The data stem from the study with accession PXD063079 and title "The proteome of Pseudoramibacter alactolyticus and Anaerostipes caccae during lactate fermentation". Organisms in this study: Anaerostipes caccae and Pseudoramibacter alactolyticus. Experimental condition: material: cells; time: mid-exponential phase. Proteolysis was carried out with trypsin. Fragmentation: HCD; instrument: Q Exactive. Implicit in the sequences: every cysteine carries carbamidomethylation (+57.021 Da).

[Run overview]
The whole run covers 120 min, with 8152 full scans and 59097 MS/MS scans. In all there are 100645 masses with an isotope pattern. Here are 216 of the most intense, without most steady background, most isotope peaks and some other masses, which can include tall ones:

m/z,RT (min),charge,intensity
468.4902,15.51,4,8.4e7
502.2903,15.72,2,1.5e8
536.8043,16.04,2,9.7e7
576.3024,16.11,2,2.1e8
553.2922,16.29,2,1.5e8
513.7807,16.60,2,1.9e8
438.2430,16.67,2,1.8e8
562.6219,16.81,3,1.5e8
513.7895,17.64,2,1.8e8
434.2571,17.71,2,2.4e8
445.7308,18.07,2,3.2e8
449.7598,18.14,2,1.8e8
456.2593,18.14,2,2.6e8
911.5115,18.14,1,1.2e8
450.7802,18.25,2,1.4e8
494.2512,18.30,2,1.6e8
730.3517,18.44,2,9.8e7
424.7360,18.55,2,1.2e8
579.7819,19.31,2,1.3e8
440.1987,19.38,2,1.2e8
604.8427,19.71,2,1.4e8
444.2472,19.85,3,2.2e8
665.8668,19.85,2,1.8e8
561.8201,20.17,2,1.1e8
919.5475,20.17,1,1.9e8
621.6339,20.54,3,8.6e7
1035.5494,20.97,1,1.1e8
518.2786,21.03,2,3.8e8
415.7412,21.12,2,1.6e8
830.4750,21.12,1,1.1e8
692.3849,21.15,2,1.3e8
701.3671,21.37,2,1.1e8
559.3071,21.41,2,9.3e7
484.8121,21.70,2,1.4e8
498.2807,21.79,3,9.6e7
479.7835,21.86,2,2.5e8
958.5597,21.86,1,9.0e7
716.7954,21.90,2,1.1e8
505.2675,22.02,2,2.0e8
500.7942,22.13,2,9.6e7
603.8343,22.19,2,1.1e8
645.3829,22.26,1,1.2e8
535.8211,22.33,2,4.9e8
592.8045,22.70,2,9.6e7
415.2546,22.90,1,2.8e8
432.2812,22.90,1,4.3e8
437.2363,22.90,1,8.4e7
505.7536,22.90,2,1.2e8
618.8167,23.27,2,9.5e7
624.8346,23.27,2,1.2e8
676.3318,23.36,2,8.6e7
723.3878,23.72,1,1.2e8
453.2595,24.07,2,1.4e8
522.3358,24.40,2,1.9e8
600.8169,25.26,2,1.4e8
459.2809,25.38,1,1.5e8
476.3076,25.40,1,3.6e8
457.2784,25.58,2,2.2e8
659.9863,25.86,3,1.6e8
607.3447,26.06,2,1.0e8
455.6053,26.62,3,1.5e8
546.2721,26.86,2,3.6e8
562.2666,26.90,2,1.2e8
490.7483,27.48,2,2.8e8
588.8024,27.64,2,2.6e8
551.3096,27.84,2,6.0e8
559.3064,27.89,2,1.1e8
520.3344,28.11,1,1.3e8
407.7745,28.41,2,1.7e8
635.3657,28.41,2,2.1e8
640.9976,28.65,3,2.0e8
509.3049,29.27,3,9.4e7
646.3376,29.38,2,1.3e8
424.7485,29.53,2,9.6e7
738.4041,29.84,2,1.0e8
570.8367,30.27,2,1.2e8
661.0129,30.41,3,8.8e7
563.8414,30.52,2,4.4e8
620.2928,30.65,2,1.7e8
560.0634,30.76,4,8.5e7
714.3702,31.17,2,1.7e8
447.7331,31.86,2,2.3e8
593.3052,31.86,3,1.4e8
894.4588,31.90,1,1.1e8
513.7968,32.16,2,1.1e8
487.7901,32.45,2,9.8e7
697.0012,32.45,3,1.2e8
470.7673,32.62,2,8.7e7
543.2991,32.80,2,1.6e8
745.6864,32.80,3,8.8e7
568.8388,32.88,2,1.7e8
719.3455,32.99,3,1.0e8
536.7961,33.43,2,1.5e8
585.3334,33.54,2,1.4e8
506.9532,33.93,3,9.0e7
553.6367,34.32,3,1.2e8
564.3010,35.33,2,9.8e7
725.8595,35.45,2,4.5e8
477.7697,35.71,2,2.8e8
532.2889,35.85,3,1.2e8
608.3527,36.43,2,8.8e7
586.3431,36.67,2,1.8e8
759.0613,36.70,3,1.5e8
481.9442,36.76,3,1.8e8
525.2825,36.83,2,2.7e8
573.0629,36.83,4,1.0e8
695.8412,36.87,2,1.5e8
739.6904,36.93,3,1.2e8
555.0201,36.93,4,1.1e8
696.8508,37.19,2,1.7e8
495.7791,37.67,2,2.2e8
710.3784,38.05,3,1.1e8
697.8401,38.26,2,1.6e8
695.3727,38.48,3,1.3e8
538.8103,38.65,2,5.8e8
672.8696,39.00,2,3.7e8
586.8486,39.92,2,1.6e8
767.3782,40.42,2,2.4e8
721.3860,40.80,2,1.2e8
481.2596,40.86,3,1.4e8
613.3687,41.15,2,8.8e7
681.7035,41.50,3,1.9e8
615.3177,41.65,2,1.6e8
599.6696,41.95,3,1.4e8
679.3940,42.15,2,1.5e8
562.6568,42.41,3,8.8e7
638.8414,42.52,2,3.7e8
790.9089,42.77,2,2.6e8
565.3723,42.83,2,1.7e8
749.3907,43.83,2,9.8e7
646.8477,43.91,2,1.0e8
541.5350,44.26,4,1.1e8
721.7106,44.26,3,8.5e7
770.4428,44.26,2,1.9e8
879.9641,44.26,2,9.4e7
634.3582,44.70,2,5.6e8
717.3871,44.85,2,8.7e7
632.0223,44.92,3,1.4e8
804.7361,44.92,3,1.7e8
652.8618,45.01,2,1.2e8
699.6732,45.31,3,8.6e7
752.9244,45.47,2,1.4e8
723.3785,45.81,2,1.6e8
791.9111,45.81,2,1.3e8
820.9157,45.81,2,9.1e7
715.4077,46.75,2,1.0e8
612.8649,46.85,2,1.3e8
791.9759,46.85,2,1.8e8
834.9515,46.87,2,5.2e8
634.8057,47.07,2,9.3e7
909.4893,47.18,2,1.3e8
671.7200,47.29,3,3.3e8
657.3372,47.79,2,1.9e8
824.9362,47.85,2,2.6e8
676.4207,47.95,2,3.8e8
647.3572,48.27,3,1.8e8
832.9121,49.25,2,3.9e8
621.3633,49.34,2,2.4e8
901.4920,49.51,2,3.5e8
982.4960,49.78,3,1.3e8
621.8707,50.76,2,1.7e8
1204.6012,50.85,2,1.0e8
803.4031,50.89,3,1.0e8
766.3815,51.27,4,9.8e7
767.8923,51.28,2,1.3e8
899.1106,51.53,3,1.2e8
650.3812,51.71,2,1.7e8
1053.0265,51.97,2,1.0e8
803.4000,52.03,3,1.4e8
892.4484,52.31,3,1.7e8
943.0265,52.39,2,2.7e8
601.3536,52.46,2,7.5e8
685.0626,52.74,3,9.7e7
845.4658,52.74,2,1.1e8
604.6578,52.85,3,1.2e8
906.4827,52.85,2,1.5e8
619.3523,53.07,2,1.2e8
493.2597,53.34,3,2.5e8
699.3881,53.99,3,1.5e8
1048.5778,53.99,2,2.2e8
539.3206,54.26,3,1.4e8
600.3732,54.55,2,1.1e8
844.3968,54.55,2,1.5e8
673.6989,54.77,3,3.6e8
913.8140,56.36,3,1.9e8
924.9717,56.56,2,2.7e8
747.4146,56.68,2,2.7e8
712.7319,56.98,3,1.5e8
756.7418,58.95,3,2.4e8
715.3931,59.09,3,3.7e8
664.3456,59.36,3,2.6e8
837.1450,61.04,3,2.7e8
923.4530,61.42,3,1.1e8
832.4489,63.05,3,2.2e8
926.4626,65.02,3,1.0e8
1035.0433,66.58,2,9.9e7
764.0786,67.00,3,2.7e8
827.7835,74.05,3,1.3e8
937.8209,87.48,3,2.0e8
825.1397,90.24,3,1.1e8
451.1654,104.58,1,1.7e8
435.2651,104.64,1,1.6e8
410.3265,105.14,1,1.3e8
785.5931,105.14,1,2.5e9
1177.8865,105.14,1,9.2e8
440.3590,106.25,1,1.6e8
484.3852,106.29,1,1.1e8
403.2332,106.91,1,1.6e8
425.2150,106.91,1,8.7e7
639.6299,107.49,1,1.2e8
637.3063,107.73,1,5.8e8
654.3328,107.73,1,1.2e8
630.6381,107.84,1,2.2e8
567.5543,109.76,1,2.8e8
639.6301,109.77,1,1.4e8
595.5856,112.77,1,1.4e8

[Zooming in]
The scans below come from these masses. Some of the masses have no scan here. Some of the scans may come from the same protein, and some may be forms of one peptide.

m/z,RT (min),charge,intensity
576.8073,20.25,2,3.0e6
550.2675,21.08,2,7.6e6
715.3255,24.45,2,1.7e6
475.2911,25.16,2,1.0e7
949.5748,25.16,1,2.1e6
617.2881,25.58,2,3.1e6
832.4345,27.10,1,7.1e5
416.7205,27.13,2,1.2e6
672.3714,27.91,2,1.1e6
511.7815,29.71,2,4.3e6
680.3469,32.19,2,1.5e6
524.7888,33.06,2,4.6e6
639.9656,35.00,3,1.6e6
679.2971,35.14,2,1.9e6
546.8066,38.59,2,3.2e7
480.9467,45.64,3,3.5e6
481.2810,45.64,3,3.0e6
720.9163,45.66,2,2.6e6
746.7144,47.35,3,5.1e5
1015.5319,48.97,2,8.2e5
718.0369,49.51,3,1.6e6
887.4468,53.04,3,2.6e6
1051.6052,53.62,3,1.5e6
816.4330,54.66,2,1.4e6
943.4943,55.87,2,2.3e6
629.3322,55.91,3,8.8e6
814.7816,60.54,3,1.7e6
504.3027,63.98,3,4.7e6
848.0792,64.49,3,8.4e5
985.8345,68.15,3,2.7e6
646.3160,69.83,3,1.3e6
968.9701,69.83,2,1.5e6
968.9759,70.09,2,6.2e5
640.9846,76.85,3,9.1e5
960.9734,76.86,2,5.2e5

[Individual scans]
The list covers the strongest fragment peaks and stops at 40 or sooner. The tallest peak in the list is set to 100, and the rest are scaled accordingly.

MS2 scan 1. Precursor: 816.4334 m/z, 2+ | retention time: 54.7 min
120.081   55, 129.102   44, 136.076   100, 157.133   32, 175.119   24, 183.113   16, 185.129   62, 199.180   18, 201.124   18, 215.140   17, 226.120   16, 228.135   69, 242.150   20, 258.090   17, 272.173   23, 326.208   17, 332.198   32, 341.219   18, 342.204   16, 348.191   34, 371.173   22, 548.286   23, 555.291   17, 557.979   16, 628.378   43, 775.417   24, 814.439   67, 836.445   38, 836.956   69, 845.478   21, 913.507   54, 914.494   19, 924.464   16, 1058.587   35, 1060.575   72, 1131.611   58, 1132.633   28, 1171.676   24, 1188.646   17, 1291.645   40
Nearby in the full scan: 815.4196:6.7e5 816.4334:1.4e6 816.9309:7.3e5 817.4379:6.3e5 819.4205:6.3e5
What each peak is:
175.119,y1
272.173,y2
628.378,y6
814.439,y8
913.507,y9
1060.575,y10
1131.611,y11
1291.645,y12
228.135,b2
341.219,b3
120.081,imm. F
Peptide: LNLCAFVADGSVLPR
Chance of being right: 0.99

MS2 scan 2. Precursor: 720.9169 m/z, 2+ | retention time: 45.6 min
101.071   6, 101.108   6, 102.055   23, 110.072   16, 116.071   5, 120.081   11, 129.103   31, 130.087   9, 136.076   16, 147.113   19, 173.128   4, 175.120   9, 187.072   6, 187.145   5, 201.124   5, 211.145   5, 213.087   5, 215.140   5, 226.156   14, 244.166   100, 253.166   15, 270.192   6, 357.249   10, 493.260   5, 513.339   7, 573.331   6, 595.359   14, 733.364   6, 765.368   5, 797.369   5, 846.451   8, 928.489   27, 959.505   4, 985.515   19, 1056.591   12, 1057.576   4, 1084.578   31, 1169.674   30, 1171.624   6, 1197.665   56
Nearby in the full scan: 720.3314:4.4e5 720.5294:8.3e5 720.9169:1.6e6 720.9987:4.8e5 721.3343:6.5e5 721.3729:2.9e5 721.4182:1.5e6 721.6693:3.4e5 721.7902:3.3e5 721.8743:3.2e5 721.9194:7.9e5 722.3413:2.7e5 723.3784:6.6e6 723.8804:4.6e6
What each peak is:
147.113,y1
244.166,y2
357.249,y3
513.339,y5
270.192,b2
595.359,b5
928.489,b8
985.515,b9
493.260,b9^2+
1084.578,b10
1197.665,b11
129.103,y1-18
130.087,y1-17
226.156,y2-18
253.166,b2-17
1056.591,a10
1169.674,a11
187.072,internal AD
211.145,internal PL
101.108,imm. K
120.081,imm. F
Peptide: IRPLDFADGVLPK
Chance of being right: 0.99

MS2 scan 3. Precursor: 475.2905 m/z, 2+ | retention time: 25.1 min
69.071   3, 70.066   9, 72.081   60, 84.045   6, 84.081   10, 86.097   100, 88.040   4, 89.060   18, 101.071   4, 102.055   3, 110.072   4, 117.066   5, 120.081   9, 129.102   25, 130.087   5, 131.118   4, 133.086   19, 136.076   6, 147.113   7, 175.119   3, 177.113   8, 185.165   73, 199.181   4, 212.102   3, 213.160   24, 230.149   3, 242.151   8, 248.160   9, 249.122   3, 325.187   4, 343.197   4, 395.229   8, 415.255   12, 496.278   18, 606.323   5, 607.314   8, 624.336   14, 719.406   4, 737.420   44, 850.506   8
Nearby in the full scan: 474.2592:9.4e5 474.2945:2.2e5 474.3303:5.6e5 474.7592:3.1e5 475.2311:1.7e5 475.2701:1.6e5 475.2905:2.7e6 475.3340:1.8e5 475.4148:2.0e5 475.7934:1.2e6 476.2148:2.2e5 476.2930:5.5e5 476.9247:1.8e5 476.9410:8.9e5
What each peak is:
147.113,y1
248.160,y2
395.229,y3
496.278,y4
624.336,y5
737.420,y6
850.506,y7
213.160,b2
129.102,y1-18
130.087,y1-17
230.149,y2-18
606.323,y5-18
607.314,y5-17
719.406,y6-18
185.165,a2
242.151,internal IQ
249.122,internal TF
325.187,internal IQT-18
343.197,internal IQT
72.081,imm. V
84.045,imm. Q-17
84.081,imm. K-17
86.097,imm. L/I
101.071,imm. Q
120.081,imm. F
Peptide: VIIQTFTK
Chance of being right: 0.99

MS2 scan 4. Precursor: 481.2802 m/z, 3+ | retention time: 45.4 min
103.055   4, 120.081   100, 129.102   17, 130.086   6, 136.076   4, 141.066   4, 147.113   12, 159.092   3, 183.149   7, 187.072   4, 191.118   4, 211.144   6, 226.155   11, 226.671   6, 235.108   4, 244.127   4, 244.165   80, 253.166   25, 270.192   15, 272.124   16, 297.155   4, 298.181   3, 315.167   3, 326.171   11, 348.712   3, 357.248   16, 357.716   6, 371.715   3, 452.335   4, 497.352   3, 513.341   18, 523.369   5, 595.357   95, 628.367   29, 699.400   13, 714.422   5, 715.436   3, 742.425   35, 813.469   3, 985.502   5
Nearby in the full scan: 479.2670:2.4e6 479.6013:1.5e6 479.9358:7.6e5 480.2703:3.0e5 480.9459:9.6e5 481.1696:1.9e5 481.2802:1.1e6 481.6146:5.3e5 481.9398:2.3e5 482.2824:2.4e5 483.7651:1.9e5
What each peak is:
147.113,y1
244.165,y2
357.248,y3
513.341,y5
628.367,y6
699.400,y7
270.192,b2
595.357,b5
298.181,b5^2+
742.425,b6
371.715,b6^2+
813.469,b7
985.502,b9
129.102,y1-18
130.086,y1-17
226.155,y2-18
253.166,b2-17
183.149,internal PL-28
187.072,internal AD
211.144,internal PL
272.124,internal DGV
326.171,internal PLD
120.081,imm. F
Peptide: IRPLDFADGVLPK via the M+1 peak
Chance of being right: 0.99

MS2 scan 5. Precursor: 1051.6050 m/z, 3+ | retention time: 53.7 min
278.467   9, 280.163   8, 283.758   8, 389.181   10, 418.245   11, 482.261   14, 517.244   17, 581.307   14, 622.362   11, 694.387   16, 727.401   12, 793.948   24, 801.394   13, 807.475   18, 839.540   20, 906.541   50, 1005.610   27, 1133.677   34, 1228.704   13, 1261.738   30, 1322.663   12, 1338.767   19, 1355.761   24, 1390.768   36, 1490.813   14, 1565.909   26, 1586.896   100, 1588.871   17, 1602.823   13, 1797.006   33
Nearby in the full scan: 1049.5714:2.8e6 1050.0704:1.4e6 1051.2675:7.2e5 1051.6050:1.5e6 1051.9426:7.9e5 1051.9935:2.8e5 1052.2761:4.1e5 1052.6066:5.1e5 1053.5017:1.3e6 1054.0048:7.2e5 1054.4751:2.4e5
What each peak is:
418.245,y4
581.307,y5
694.387,y6
807.475,y7
906.541,y8
1005.610,y9
1133.677,y10
1261.738,y11
1390.768,y12
1586.896,y14
793.948,y14^2+
1797.006,y16
839.540,b7
1355.761,b11
1565.909,b13
622.362,y11-18^2+
1338.767,b11-17
389.181,internal PQY
517.244,internal QPQY
Peptide: IKEVLKQPQYQPLPVEQQVVIIYAATR via the M+1 peak
Chance of being right: 0.90

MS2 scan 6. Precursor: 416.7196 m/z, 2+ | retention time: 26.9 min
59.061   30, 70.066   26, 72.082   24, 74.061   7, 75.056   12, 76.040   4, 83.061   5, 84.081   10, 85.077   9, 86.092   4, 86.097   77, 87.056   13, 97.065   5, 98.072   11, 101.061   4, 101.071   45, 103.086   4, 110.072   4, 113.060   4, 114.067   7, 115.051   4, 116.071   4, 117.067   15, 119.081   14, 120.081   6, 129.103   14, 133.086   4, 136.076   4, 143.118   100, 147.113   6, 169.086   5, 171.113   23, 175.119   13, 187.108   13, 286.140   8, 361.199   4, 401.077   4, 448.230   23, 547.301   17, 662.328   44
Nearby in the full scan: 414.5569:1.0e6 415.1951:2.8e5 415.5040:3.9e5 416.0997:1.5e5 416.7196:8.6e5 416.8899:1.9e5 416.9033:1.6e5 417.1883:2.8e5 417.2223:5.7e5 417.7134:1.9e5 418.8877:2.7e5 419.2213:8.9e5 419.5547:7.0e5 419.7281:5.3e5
What each peak is:
175.119,y1
361.199,y2
448.230,y3
547.301,y4
662.328,y5
171.113,b2
286.140,b3
143.118,a2
187.108,internal VS
72.082,imm. V
86.097,imm. L/I
Peptide: GLDVSWR
Chance of being right: 0.99

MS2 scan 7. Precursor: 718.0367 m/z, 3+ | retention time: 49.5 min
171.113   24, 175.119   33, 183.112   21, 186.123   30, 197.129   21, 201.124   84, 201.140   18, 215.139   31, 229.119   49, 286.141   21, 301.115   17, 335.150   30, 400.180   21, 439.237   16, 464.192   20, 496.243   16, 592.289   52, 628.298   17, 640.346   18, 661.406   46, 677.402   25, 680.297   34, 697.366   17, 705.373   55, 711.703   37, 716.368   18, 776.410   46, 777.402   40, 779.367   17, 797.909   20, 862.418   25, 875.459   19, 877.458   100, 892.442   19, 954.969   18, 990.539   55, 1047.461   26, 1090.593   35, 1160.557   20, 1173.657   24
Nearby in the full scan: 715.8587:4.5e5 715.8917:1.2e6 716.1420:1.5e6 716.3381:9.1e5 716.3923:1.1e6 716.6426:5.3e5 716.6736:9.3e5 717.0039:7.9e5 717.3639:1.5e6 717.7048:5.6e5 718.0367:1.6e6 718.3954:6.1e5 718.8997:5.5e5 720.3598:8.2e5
What each peak is:
175.119,y1
335.150,y2
464.192,y3
592.289,y4
705.373,y5
776.410,y6
877.458,y7
439.237,y7^2+
990.539,y8
1047.461,b9
1160.557,b10
215.139,a2
171.113,internal LG
186.123,internal GK
Peptide: ELGKETEEMLITAIKECR via the M+2 peak
Chance of being right: 0.99

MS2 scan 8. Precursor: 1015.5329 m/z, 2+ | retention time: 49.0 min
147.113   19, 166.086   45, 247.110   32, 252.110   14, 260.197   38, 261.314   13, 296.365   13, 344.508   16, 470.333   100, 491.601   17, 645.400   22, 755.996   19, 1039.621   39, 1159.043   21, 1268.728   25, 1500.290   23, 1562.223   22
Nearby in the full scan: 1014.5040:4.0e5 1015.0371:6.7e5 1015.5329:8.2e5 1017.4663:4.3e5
What each peak is:
147.113,y1
260.197,y2
470.333,y4
1039.621,y9
247.110,b2
Peptide: VM(ox)AEDSLDLNVQEVPIIK via the M+1 peak
Chance of being right: 0.90

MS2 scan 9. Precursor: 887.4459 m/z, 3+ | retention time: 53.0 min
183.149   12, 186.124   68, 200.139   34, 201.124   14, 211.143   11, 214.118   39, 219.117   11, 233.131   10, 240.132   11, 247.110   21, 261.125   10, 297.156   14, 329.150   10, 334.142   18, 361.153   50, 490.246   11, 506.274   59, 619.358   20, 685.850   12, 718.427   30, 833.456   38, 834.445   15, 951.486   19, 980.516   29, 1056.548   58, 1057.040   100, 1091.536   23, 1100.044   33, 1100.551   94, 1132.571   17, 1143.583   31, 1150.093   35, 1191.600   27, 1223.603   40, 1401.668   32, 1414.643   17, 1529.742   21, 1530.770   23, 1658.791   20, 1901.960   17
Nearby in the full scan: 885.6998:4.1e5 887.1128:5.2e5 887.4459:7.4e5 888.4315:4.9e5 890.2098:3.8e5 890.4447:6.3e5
What each peak is:
506.274,y4
619.358,y5
718.427,y6
833.456,y7
980.516,y8
1143.583,y9
1401.668,y11
1529.742,y12
1658.791,y13
1901.960,y16
951.486,y16^2+
1056.548,y18^2+
1100.044,y19^2+
214.118,b2
361.153,b3
1091.536,y19-17^2+
297.156,b3-64
186.124,a2
183.149,internal PL-28
201.124,internal LS
211.143,internal PL
219.117,internal VM(ox)-28
247.110,internal VM(ox)
261.125,internal PY
334.142,internal M(ox)VS
1057.040,y18^2+ M+1
1100.551,y19^2+ M+1
Peptide: NVM(ox)VSPLSGVEKEEYFDVLPYAR via the M+2 peak
Chance of being right: 0.99

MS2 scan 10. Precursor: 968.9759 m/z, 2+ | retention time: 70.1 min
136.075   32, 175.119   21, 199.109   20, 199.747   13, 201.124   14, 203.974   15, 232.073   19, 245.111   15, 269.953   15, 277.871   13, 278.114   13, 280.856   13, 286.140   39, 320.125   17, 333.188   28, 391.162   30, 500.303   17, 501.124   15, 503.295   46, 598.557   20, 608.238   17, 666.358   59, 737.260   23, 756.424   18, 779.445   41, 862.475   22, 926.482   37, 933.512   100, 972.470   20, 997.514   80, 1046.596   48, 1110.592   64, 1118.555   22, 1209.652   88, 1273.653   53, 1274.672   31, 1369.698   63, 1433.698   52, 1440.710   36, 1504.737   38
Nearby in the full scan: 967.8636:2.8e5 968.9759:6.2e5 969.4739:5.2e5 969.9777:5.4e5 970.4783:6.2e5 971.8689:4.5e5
What each peak is:
175.119,y1
333.188,y3
503.295,y5
666.358,y6
779.445,y7
926.482,y8
997.514,y9
1110.592,y10
1273.653,y11
1433.698,y12
1504.737,y13
286.140,b3
862.475,y8-64
933.512,y9-64
1046.596,y10-64
1369.698,y12-64
201.124,internal LS
320.125,internal GDF
391.162,internal GDFA
136.075,imm. Y
Peptide: IGDFACYIAM(ox)LYGLSAR
Chance of being right: 0.99

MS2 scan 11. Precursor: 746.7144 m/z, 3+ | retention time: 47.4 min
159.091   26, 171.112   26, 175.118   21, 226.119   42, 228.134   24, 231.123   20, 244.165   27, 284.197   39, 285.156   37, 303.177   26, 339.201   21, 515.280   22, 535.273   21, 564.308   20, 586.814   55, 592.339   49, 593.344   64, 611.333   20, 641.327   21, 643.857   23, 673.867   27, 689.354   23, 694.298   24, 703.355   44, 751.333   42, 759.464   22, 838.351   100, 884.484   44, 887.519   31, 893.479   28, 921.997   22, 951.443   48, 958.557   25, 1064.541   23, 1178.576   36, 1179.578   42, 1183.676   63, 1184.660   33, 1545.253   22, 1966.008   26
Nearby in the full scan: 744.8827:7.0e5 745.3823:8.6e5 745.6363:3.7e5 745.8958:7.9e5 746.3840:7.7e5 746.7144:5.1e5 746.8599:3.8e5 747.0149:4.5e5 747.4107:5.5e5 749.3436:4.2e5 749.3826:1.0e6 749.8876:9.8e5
What each peak is:
175.118,y1
303.177,y2
694.298,y5
751.333,y6
838.351,y7
951.443,y8
1064.541,y9
1178.576,y10
643.857,b11^2+
1179.578,y10 M+1
Peptide: KHDN(deam)VIHTLNLLSGMMEQR via the M+1 peak
Chance of being right: 0.55
Close rivals: KHDNVIHTLNLLSGMMEQR via the M+2 peak (0.35)
The 1 Da shift has two readings: isotope or deamidation.

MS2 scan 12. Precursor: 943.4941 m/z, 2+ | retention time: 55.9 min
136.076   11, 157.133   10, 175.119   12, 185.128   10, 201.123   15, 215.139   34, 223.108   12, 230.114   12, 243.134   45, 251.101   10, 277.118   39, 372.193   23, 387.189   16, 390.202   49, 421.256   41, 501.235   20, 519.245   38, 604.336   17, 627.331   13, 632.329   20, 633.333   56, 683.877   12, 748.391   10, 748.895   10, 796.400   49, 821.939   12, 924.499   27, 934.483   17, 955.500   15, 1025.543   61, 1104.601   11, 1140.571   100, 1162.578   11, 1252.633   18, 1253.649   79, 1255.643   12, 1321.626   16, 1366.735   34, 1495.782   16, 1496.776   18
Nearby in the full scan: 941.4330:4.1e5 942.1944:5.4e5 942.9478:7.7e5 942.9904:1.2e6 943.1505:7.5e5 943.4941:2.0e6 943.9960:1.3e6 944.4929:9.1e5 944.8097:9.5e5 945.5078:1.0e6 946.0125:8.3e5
What each peak is:
175.119,y1
421.256,y3
633.333,y5
796.400,y6
924.499,y7
1025.543,y8
1140.571,y9
1253.649,y10
627.331,y10^2+
1366.735,y11
683.877,y11^2+
1495.782,y12
748.391,y12^2+
243.134,b2
390.202,b3
519.245,b4
632.329,b5
372.193,b3-18
501.235,b4-18
215.139,a2
604.336,a5
934.483,prec-17^2+
277.118,internal FE
136.076,imm. Y
748.895,y12^2+ M+1
1496.776,y12 M+1
Peptide: ELFELIDTKYPDVFR via the M+1 peak
Chance of being right: 0.99

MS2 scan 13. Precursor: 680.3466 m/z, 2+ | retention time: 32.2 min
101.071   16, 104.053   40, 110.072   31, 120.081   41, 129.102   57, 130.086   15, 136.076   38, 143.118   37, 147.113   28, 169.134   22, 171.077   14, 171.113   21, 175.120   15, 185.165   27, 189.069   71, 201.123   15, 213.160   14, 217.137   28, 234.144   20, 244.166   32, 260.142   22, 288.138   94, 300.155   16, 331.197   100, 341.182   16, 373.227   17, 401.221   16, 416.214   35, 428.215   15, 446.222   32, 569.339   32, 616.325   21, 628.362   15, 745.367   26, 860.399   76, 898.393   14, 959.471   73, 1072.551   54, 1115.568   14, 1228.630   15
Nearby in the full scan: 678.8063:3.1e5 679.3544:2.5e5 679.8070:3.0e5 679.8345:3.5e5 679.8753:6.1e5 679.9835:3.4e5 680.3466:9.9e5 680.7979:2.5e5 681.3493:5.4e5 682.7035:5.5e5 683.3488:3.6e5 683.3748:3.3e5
What each peak is:
147.113,y1
234.144,y2
331.197,y3
446.222,y4
616.325,y6
745.367,y7
860.399,y8
959.471,y9
1072.551,y10
1228.630,y12
189.069,b2
288.138,b3
401.221,b4
129.102,y1-18
130.086,y1-17
428.215,y4-18
300.155,y6-17^2+
260.142,a3
373.227,a4
143.118,internal GI-28
171.113,internal GI
185.165,internal VL-28
213.160,internal VL
104.053,imm. M
Peptide: MGVLVDEGIDPSK
Chance of being right: 0.99

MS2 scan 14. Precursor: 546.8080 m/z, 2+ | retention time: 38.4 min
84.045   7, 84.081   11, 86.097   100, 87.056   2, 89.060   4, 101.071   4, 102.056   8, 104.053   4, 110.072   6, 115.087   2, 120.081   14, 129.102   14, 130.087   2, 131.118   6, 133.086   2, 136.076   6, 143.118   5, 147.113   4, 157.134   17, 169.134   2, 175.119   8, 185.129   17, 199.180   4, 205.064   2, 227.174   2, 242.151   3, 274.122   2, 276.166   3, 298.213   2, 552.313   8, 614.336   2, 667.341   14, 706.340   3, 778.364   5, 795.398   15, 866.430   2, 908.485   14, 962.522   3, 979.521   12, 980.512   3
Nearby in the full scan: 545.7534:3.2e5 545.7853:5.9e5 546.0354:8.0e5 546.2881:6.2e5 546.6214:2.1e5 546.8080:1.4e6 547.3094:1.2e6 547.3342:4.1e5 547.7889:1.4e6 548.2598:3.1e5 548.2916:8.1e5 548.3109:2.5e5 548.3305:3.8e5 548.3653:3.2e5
What each peak is:
175.119,y1
276.166,y2
552.313,y4
667.341,y5
795.398,y6
908.485,y7
979.521,y8
185.129,b2
298.213,b3
157.134,a2
242.151,internal LQ
84.045,imm. Q-17
86.097,imm. L/I
101.071,imm. Q
136.076,imm. Y
Peptide: IALQDYLTR
Chance of being right: 0.99

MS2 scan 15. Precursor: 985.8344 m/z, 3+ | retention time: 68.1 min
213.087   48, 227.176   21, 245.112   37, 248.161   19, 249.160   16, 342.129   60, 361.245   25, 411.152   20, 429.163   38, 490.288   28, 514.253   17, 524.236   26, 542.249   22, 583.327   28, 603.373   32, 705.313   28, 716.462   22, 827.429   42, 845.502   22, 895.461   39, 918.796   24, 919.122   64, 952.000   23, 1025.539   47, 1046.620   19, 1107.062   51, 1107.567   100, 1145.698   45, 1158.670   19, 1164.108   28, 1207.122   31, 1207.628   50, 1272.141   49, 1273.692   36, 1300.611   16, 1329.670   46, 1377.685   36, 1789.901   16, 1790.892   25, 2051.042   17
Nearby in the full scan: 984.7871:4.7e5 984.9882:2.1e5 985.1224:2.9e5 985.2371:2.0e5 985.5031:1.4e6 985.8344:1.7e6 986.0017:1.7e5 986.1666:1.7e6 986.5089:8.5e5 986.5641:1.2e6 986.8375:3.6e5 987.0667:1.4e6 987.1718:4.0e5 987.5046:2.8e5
What each peak is:
248.161,y2
361.245,y3
490.288,y4
603.373,y5
716.462,y6
845.502,y7
1158.670,y10
1273.692,y11
1789.901,y15
895.461,y15^2+
952.000,y16^2+
1025.539,y17^2+
1107.062,y18^2+
1207.122,y20^2+
1377.685,y23^2+
918.796,y23^3+
542.249,b5
524.236,b5-18
514.253,a5
342.129,internal PDE
429.163,internal SPDE
705.313,internal PDESLY
1107.567,y18^2+ M+1
1207.628,y20^2+ M+1
1790.892,y15 M+1
Peptide: ISPDESLYFINCNKDEALELLELTK via the M+1 peak
Chance of being right: 0.99

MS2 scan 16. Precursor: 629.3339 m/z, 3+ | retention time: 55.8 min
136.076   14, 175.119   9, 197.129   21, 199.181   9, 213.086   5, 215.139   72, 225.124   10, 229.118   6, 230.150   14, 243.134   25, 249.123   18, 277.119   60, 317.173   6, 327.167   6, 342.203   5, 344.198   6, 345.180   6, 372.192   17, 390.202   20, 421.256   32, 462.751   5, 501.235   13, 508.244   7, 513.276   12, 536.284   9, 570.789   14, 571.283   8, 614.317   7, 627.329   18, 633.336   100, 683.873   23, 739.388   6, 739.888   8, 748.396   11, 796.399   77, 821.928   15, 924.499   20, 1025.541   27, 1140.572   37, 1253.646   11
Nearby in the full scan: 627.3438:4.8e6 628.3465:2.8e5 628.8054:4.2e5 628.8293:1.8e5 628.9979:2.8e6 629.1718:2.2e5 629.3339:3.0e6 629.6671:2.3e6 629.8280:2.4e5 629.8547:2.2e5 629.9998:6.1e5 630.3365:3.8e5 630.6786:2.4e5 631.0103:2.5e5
What each peak is:
175.119,y1
421.256,y3
536.284,y4
633.336,y5
317.173,y5^2+
796.399,y6
924.499,y7
462.751,y7^2+
1025.541,y8
513.276,y8^2+
1140.572,y9
570.789,y9^2+
1253.646,y10
627.329,y10^2+
683.873,y11^2+
748.396,y12^2+
821.928,y13^2+
243.134,b2
390.202,b3
739.388,y12-18^2+
225.124,b2-18
372.192,b3-18
501.235,b4-18
614.317,b5-18
215.139,a2
213.086,internal PD
229.118,internal ID
230.150,internal TK
249.123,internal FE-28
277.119,internal FE
327.167,internal DTK-18
342.203,internal LID
345.180,internal DTK
508.244,internal DTKY
136.076,imm. Y
739.888,y12-18^2+ M+1
Peptide: ELFELIDTKYPDVFR via the M+1 peak
Chance of being right: 0.99

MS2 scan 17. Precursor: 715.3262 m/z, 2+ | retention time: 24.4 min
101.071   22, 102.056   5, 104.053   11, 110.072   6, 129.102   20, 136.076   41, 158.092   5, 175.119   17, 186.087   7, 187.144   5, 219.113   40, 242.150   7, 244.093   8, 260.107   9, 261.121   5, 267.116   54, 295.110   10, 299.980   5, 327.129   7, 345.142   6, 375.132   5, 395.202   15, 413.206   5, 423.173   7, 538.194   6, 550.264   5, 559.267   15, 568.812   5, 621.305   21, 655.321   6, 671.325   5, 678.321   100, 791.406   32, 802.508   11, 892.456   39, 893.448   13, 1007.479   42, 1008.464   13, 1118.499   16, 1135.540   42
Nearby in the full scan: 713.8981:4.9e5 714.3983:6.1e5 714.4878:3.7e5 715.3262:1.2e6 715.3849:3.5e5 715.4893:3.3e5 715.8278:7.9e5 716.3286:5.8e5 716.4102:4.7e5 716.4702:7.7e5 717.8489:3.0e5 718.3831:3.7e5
What each peak is:
175.119,y1
395.202,y3
621.305,y5
678.321,y6
791.406,y7
892.456,y8
1007.479,y9
1135.540,y10
295.110,b2
423.173,b3
538.194,b4
158.092,y1-17
1118.499,y10-17
559.267,y10-18^2+
267.116,a2
244.093,internal QD
260.107,internal MQ
327.129,internal QDT-18
345.142,internal QDT
375.132,internal MQD
101.071,imm. Q
102.056,imm. E
104.053,imm. M
136.076,imm. Y
Peptide: YMQDTLGPEGYR
Chance of being right: 0.99

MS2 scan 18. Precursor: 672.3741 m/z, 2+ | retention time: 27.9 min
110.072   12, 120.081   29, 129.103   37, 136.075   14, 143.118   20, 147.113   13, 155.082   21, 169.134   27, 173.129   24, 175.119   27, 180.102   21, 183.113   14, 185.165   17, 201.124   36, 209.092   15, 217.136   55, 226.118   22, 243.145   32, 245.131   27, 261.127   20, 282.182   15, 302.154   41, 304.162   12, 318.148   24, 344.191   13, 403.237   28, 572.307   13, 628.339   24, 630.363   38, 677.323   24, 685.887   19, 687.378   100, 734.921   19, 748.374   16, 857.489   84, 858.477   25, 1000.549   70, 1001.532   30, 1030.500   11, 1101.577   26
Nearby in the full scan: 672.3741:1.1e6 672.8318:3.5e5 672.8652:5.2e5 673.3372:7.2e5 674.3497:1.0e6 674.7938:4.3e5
What each peak is:
175.119,y1
304.162,y2
677.323,y5
1000.549,y8
1101.577,y9
243.145,b2
344.191,b3
226.118,b2-17
120.081,imm. F
Peptide: NKTPIIPFEER
Chance of being right: 0.99

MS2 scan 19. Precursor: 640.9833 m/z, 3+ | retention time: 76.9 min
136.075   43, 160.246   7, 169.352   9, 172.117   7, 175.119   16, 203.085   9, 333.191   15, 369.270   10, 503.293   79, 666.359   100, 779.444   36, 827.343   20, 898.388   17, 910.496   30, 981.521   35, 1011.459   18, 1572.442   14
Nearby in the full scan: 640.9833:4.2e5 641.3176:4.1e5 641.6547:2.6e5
Relative to scan 10, this peptide measures about 16.01 Da lighter. Recurring here: scan 10's y1, y3, y5, y6 and y7. Shifted by that mass: scan 10's y9 to 981.521.
What each peak is:
175.119,y1
333.191,y3
503.293,y5
666.359,y6
779.444,y7
910.496,y8
981.521,y9
827.343,b7
1011.459,b9
203.085,internal AM
136.075,imm. Y
Peptide: IGDFACYIAMLYGLSAR
Chance of being right: 0.99

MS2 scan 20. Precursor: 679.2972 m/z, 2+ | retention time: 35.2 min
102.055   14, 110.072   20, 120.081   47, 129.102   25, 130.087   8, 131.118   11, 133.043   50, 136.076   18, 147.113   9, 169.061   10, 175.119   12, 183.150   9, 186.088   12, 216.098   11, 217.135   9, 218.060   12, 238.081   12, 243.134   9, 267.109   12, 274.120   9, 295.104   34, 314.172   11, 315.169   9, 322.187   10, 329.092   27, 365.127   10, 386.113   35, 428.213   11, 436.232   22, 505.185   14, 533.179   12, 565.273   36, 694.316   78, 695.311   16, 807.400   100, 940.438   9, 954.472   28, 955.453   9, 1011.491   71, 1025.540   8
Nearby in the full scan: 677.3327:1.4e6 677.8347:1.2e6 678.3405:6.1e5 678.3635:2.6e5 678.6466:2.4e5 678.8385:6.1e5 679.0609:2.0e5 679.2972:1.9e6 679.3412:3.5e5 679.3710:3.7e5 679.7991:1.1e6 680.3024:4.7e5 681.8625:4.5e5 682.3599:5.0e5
What each peak is:
175.119,y1
322.187,y2
436.232,y3
565.273,y4
694.316,y5
807.400,y6
954.472,y7
1011.491,y8
169.061,b2-18
329.092,b3-18
386.113,b4-18
533.179,b5-18
102.055,a1
218.060,internal GC
243.134,internal LE
365.127,internal CGF
120.081,imm. F
133.043,imm. C(cam)
Peptide: EGCGFLEENFR
Chance of being right: 0.99

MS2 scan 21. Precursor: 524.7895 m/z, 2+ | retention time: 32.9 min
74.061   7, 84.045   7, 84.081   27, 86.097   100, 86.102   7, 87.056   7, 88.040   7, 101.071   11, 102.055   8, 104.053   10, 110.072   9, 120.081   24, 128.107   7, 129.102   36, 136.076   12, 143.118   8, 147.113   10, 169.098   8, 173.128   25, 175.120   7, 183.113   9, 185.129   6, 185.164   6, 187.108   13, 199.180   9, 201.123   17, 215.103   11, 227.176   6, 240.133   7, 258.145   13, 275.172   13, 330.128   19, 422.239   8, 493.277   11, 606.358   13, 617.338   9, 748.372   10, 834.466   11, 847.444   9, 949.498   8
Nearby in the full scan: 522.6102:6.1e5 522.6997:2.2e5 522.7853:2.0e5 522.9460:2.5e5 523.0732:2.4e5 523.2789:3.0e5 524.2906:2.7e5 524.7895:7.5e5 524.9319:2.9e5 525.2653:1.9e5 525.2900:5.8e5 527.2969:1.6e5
What each peak is:
147.113,y1
275.172,y2
422.239,y3
493.277,y4
606.358,y5
834.466,y7
949.498,y8
215.103,b2
330.128,b3
129.102,y1-18
258.145,y2-17
187.108,a2
185.129,internal LA
199.180,internal IL-28
227.176,internal IL
84.045,imm. Q-17
84.081,imm. K-17
86.097,imm. L/I
88.040,imm. D
101.071,imm. Q
120.081,imm. F
Peptide: VDDILAFQK
Chance of being right: 0.99

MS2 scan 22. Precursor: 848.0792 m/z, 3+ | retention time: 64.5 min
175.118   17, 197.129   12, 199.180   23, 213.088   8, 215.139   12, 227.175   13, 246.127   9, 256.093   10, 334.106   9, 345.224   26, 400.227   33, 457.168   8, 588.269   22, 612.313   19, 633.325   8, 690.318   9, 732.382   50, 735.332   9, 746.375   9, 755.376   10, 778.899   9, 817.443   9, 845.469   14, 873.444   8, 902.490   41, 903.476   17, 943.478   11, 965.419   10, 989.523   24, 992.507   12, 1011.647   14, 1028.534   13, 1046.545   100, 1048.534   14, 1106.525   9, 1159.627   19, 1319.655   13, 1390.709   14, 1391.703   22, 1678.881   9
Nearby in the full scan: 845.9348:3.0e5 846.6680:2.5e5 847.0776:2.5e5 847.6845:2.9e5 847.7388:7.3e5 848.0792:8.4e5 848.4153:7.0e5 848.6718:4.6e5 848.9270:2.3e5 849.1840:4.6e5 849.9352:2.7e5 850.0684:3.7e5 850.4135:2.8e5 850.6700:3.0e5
What each peak is:
175.118,y1
345.224,y3
732.382,y6
845.469,y7
902.490,y8
989.523,y9
1046.545,y10
1159.627,y11
1319.655,y12
1390.709,y13
588.269,b6
735.332,b7
965.419,b9
1028.534,y10-18
256.093,b3-18
457.168,b5-18
1391.703,y13 M+1
Peptide: DSASNLFETSVACIGSGICQVGLR via the M+1 peak
Chance of being right: 0.99

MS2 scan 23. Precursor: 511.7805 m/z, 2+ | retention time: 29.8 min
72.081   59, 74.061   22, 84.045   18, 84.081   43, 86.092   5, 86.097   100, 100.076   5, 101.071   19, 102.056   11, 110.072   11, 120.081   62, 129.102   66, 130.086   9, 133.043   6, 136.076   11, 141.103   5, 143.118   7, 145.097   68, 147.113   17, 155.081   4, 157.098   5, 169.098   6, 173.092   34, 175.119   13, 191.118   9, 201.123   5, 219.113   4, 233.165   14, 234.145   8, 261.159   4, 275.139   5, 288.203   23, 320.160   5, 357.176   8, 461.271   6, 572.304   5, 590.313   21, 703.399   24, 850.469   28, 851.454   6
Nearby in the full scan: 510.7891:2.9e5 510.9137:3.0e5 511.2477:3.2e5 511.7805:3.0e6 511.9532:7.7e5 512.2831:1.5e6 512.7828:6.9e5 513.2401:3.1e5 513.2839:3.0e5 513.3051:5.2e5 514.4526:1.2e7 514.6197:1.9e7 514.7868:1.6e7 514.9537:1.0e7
What each peak is:
147.113,y1
234.145,y2
461.271,y4
590.313,y5
703.399,y6
850.469,y7
173.092,b2
320.160,b3
129.102,y1-18
130.086,y1-17
572.304,y5-18
155.081,b2-18
74.061,a1
145.097,a2
191.118,internal AF-28
201.123,internal LS
219.113,internal AF
233.165,internal FL-28
261.159,internal FL
357.176,internal LEN
84.045,imm. E-18
84.081,imm. K-17
86.097,imm. L/I
102.056,imm. E
120.081,imm. F
Peptide: TAFLENLSK
Chance of being right: 0.99

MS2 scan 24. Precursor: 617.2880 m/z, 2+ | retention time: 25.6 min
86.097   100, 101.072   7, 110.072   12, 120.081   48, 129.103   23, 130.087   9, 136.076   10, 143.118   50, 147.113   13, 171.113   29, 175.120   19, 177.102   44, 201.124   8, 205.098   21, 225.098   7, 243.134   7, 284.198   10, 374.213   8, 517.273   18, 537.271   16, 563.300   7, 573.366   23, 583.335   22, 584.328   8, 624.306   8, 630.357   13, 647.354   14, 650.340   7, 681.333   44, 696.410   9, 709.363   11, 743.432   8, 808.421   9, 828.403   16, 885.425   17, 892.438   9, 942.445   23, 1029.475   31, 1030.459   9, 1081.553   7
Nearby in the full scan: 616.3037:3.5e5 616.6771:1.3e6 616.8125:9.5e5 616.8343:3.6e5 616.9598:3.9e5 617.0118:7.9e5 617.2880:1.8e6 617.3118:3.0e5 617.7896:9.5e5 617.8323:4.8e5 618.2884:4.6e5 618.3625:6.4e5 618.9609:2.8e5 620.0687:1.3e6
What each peak is:
175.120,y1
374.213,y3
624.306,y5
681.333,y6
828.403,y7
885.425,y8
942.445,y9
1029.475,y10
205.098,b2
177.102,a2
101.072,imm. Q
120.081,imm. F
136.076,imm. Y
Peptide: GFSGGFGSYAQR
Chance of being right: 0.99

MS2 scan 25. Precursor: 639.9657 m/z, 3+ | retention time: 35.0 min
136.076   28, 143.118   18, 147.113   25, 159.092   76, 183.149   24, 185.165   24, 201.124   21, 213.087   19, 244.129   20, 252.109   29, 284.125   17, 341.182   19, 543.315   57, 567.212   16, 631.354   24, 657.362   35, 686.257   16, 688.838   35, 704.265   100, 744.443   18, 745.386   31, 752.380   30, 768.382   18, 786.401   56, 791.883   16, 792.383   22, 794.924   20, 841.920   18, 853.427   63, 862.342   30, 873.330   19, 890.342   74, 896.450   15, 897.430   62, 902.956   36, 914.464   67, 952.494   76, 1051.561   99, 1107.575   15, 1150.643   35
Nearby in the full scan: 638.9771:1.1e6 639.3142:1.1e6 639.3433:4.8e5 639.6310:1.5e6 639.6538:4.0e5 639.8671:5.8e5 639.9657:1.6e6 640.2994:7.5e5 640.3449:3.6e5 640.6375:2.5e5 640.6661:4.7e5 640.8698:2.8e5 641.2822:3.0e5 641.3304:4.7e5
What each peak is:
147.113,y1
543.315,y5
657.362,y6
786.401,y7
914.464,y8
252.109,b2
704.265,b6
890.342,b7
768.382,y7-18
896.450,y8-18
897.430,y8-17
686.257,b6-18
213.087,internal PD
284.125,internal PDA
136.076,imm. Y
159.092,imm. W
Peptide: HNSYSDWIQENPDALK via the M+1 peak
Chance of being right: 0.99

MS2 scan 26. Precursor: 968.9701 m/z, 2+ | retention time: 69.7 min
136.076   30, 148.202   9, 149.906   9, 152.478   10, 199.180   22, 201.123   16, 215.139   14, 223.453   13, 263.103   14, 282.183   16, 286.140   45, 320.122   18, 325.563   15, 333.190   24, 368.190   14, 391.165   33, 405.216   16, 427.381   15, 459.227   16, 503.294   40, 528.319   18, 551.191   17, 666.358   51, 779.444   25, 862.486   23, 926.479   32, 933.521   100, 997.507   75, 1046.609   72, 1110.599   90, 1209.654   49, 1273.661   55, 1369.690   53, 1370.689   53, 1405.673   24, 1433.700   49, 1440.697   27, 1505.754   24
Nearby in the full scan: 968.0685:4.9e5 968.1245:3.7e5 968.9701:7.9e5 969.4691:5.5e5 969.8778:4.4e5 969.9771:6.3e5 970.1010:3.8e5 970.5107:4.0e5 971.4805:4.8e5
Same precursor as scan 10 and at about the same time. Shared peaks include scan 10's y5, y6, y7, y8, y9, y10, y11 and y12.
What each peak is:
333.190,y3
503.294,y5
666.358,y6
779.444,y7
926.479,y8
997.507,y9
1110.599,y10
1273.661,y11
1433.700,y12
286.140,b3
862.486,y8-64
933.521,y9-64
1369.690,y12-64
201.123,internal LS
263.103,internal DF
320.122,internal GDF
391.165,internal GDFA
136.076,imm. Y
1370.689,y12-64 M+1
Peptide: IGDFACYIAM(ox)LYGLSAR
Chance of being right: 0.99

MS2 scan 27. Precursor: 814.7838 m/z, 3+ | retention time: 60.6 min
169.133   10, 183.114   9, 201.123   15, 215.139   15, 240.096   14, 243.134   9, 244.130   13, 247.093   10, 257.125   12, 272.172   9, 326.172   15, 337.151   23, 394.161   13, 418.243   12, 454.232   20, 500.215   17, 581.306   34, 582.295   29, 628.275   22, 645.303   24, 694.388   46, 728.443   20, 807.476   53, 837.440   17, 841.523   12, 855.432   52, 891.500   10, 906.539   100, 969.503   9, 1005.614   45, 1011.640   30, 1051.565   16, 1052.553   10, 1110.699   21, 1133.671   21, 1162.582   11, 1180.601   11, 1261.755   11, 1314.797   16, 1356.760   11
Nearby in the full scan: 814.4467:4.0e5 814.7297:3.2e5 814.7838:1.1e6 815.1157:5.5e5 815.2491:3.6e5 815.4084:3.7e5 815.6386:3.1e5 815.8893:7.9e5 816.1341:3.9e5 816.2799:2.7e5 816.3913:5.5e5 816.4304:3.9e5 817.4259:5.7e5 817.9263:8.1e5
What each peak is:
418.243,y4
581.306,y5
694.388,y6
807.476,y7
906.539,y8
1005.614,y9
1133.671,y10
645.303,b5
855.432,b7
1051.565,b9
1180.601,b10
337.151,b3-17
500.215,b4-17
628.275,b5-17
1162.582,b10-18
244.130,internal AAT
257.125,internal QQ
326.172,internal PVE
454.232,internal PVEQ
Peptide: QPQYQPLPVEQQVVIIYAATR via the M+1 peak
Chance of being right: 0.98

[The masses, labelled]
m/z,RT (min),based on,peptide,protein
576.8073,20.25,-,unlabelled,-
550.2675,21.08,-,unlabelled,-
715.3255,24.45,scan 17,YMQDTLGPEGYR,Nitrite/sulfite reductase ferredoxin domain protein (B0MDU3)
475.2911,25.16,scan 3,VIIQTFTK,Nitrite/sulfite reductase ferredoxin domain protein (B0MDU3)
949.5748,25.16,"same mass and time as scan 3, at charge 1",VIIQTFTK,Nitrite/sulfite reductase ferredoxin domain protein (B0MDU3)
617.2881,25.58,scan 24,GFSGGFGSYAQR,Nitrite/sulfite reductase ferredoxin domain protein (B0MDU3)
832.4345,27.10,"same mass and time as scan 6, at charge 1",GLDVSWR,Uncharacterized protein (B0MC19)
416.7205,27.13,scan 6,GLDVSWR,Uncharacterized protein (B0MC19)
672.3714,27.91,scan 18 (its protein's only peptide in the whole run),NKTPIIPFEER,Glycerol-3-phosphate cytidylyltransferase (B0M995) (rests on one peptide)
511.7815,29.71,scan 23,TAFLENLSK,Nitrite/sulfite reductase ferredoxin domain protein (B0MDU3)
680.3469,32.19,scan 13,MGVLVDEGIDPSK,Nitrite/sulfite reductase ferredoxin domain protein (B0MDU3)
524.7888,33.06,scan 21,VDDILAFQK,atpA
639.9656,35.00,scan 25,HNSYSDWIQENPDALK via the M+1 peak,Nitrite/sulfite reductase ferredoxin domain protein (B0MDU3)
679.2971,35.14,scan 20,EGCGFLEENFR,Nitrite/sulfite reductase ferredoxin domain protein (B0MDU3)
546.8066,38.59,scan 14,IALQDYLTR,Isopentenyl-diphosphate delta-isomerase (B0MFS5)
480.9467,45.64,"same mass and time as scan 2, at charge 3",IRPLDFADGVLPK,Nitrite/sulfite reductase ferredoxin domain protein (B0MDU3)
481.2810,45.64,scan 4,IRPLDFADGVLPK via the M+1 peak,Nitrite/sulfite reductase ferredoxin domain protein (B0MDU3)
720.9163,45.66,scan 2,IRPLDFADGVLPK,Nitrite/sulfite reductase ferredoxin domain protein (B0MDU3)
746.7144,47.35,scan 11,KHDN(deam)VIHTLNLLSGMMEQR via the M+1 peak (uncertain),Uncharacterized protein (B0MC19)
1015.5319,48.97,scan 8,VM(ox)AEDSLDLNVQEVPIIK via the M+1 peak,Nitrite/sulfite reductase ferredoxin domain protein (B0MDU3)
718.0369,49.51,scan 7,ELGKETEEMLITAIKECR via the M+2 peak,atpA
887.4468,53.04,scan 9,NVM(ox)VSPLSGVEKEEYFDVLPYAR via the M+2 peak,Nitrite/sulfite reductase ferredoxin domain protein (B0MDU3)
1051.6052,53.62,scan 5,IKEVLKQPQYQPLPVEQQVVIIYAATR via the M+1 peak,atpA
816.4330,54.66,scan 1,LNLCAFVADGSVLPR,Isopentenyl-diphosphate delta-isomerase (B0MFS5)
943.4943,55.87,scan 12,ELFELIDTKYPDVFR via the M+1 peak,atpA
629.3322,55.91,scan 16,ELFELIDTKYPDVFR via the M+1 peak,atpA
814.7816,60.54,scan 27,QPQYQPLPVEQQVVIIYAATR via the M+1 peak,atpA
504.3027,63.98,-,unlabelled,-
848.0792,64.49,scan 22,DSASNLFETSVACIGSGICQVGLR via the M+1 peak,Nitrite/sulfite reductase ferredoxin domain protein (B0MDU3)
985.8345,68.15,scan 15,ISPDESLYFINCNKDEALELLELTK via the M+1 peak,Nitrite/sulfite reductase ferredoxin domain protein (B0MDU3)
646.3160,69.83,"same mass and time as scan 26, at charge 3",IGDFACYIAM(ox)LYGLSAR,Uncharacterized protein (B0MC19)
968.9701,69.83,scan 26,IGDFACYIAM(ox)LYGLSAR,Uncharacterized protein (B0MC19)
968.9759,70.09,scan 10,IGDFACYIAM(ox)LYGLSAR,Uncharacterized protein (B0MC19)
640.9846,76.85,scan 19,IGDFACYIAMLYGLSAR,Uncharacterized protein (B0MC19)
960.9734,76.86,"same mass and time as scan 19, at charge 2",IGDFACYIAMLYGLSAR,Uncharacterized protein (B0MC19)

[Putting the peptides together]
- Scans 1 and 14: 2 peptides of Isopentenyl-diphosphate delta-isomerase (ANACAC_02175, B0MFS5, Anaerostipes caccae). These scans cover residues 75-83 and 195-209 of its 565 residues.
- Scans 2, 3, 4, 8, 9, 13, 15, 17, 20, 22, 23, 24 and 25: 12 peptides of Nitrite/sulfite reductase ferredoxin domain protein (ANACAC_01736, B0MDU3, Anaerostipes caccae). These scans cover residues 41-52, 130-152, 214-226, 254-303, 346-394, 407-419 and 496-519 of its 519 residues.
- Scans 5, 7, 12, 16, 21 and 27: 5 peptides of ATP synthase subunit alpha (atpA, B0MFM7, Anaerostipes caccae). These scans cover residues 416-442, 450-473 and 480-497 of its 503 residues.
- Scans 6, 10, 11, 19 and 26: 3 peptides of Uncharacterized protein (ANACAC_00962, B0MC19, Anaerostipes caccae). These scans cover residues 98-123 and 133-149 of its 149 residues.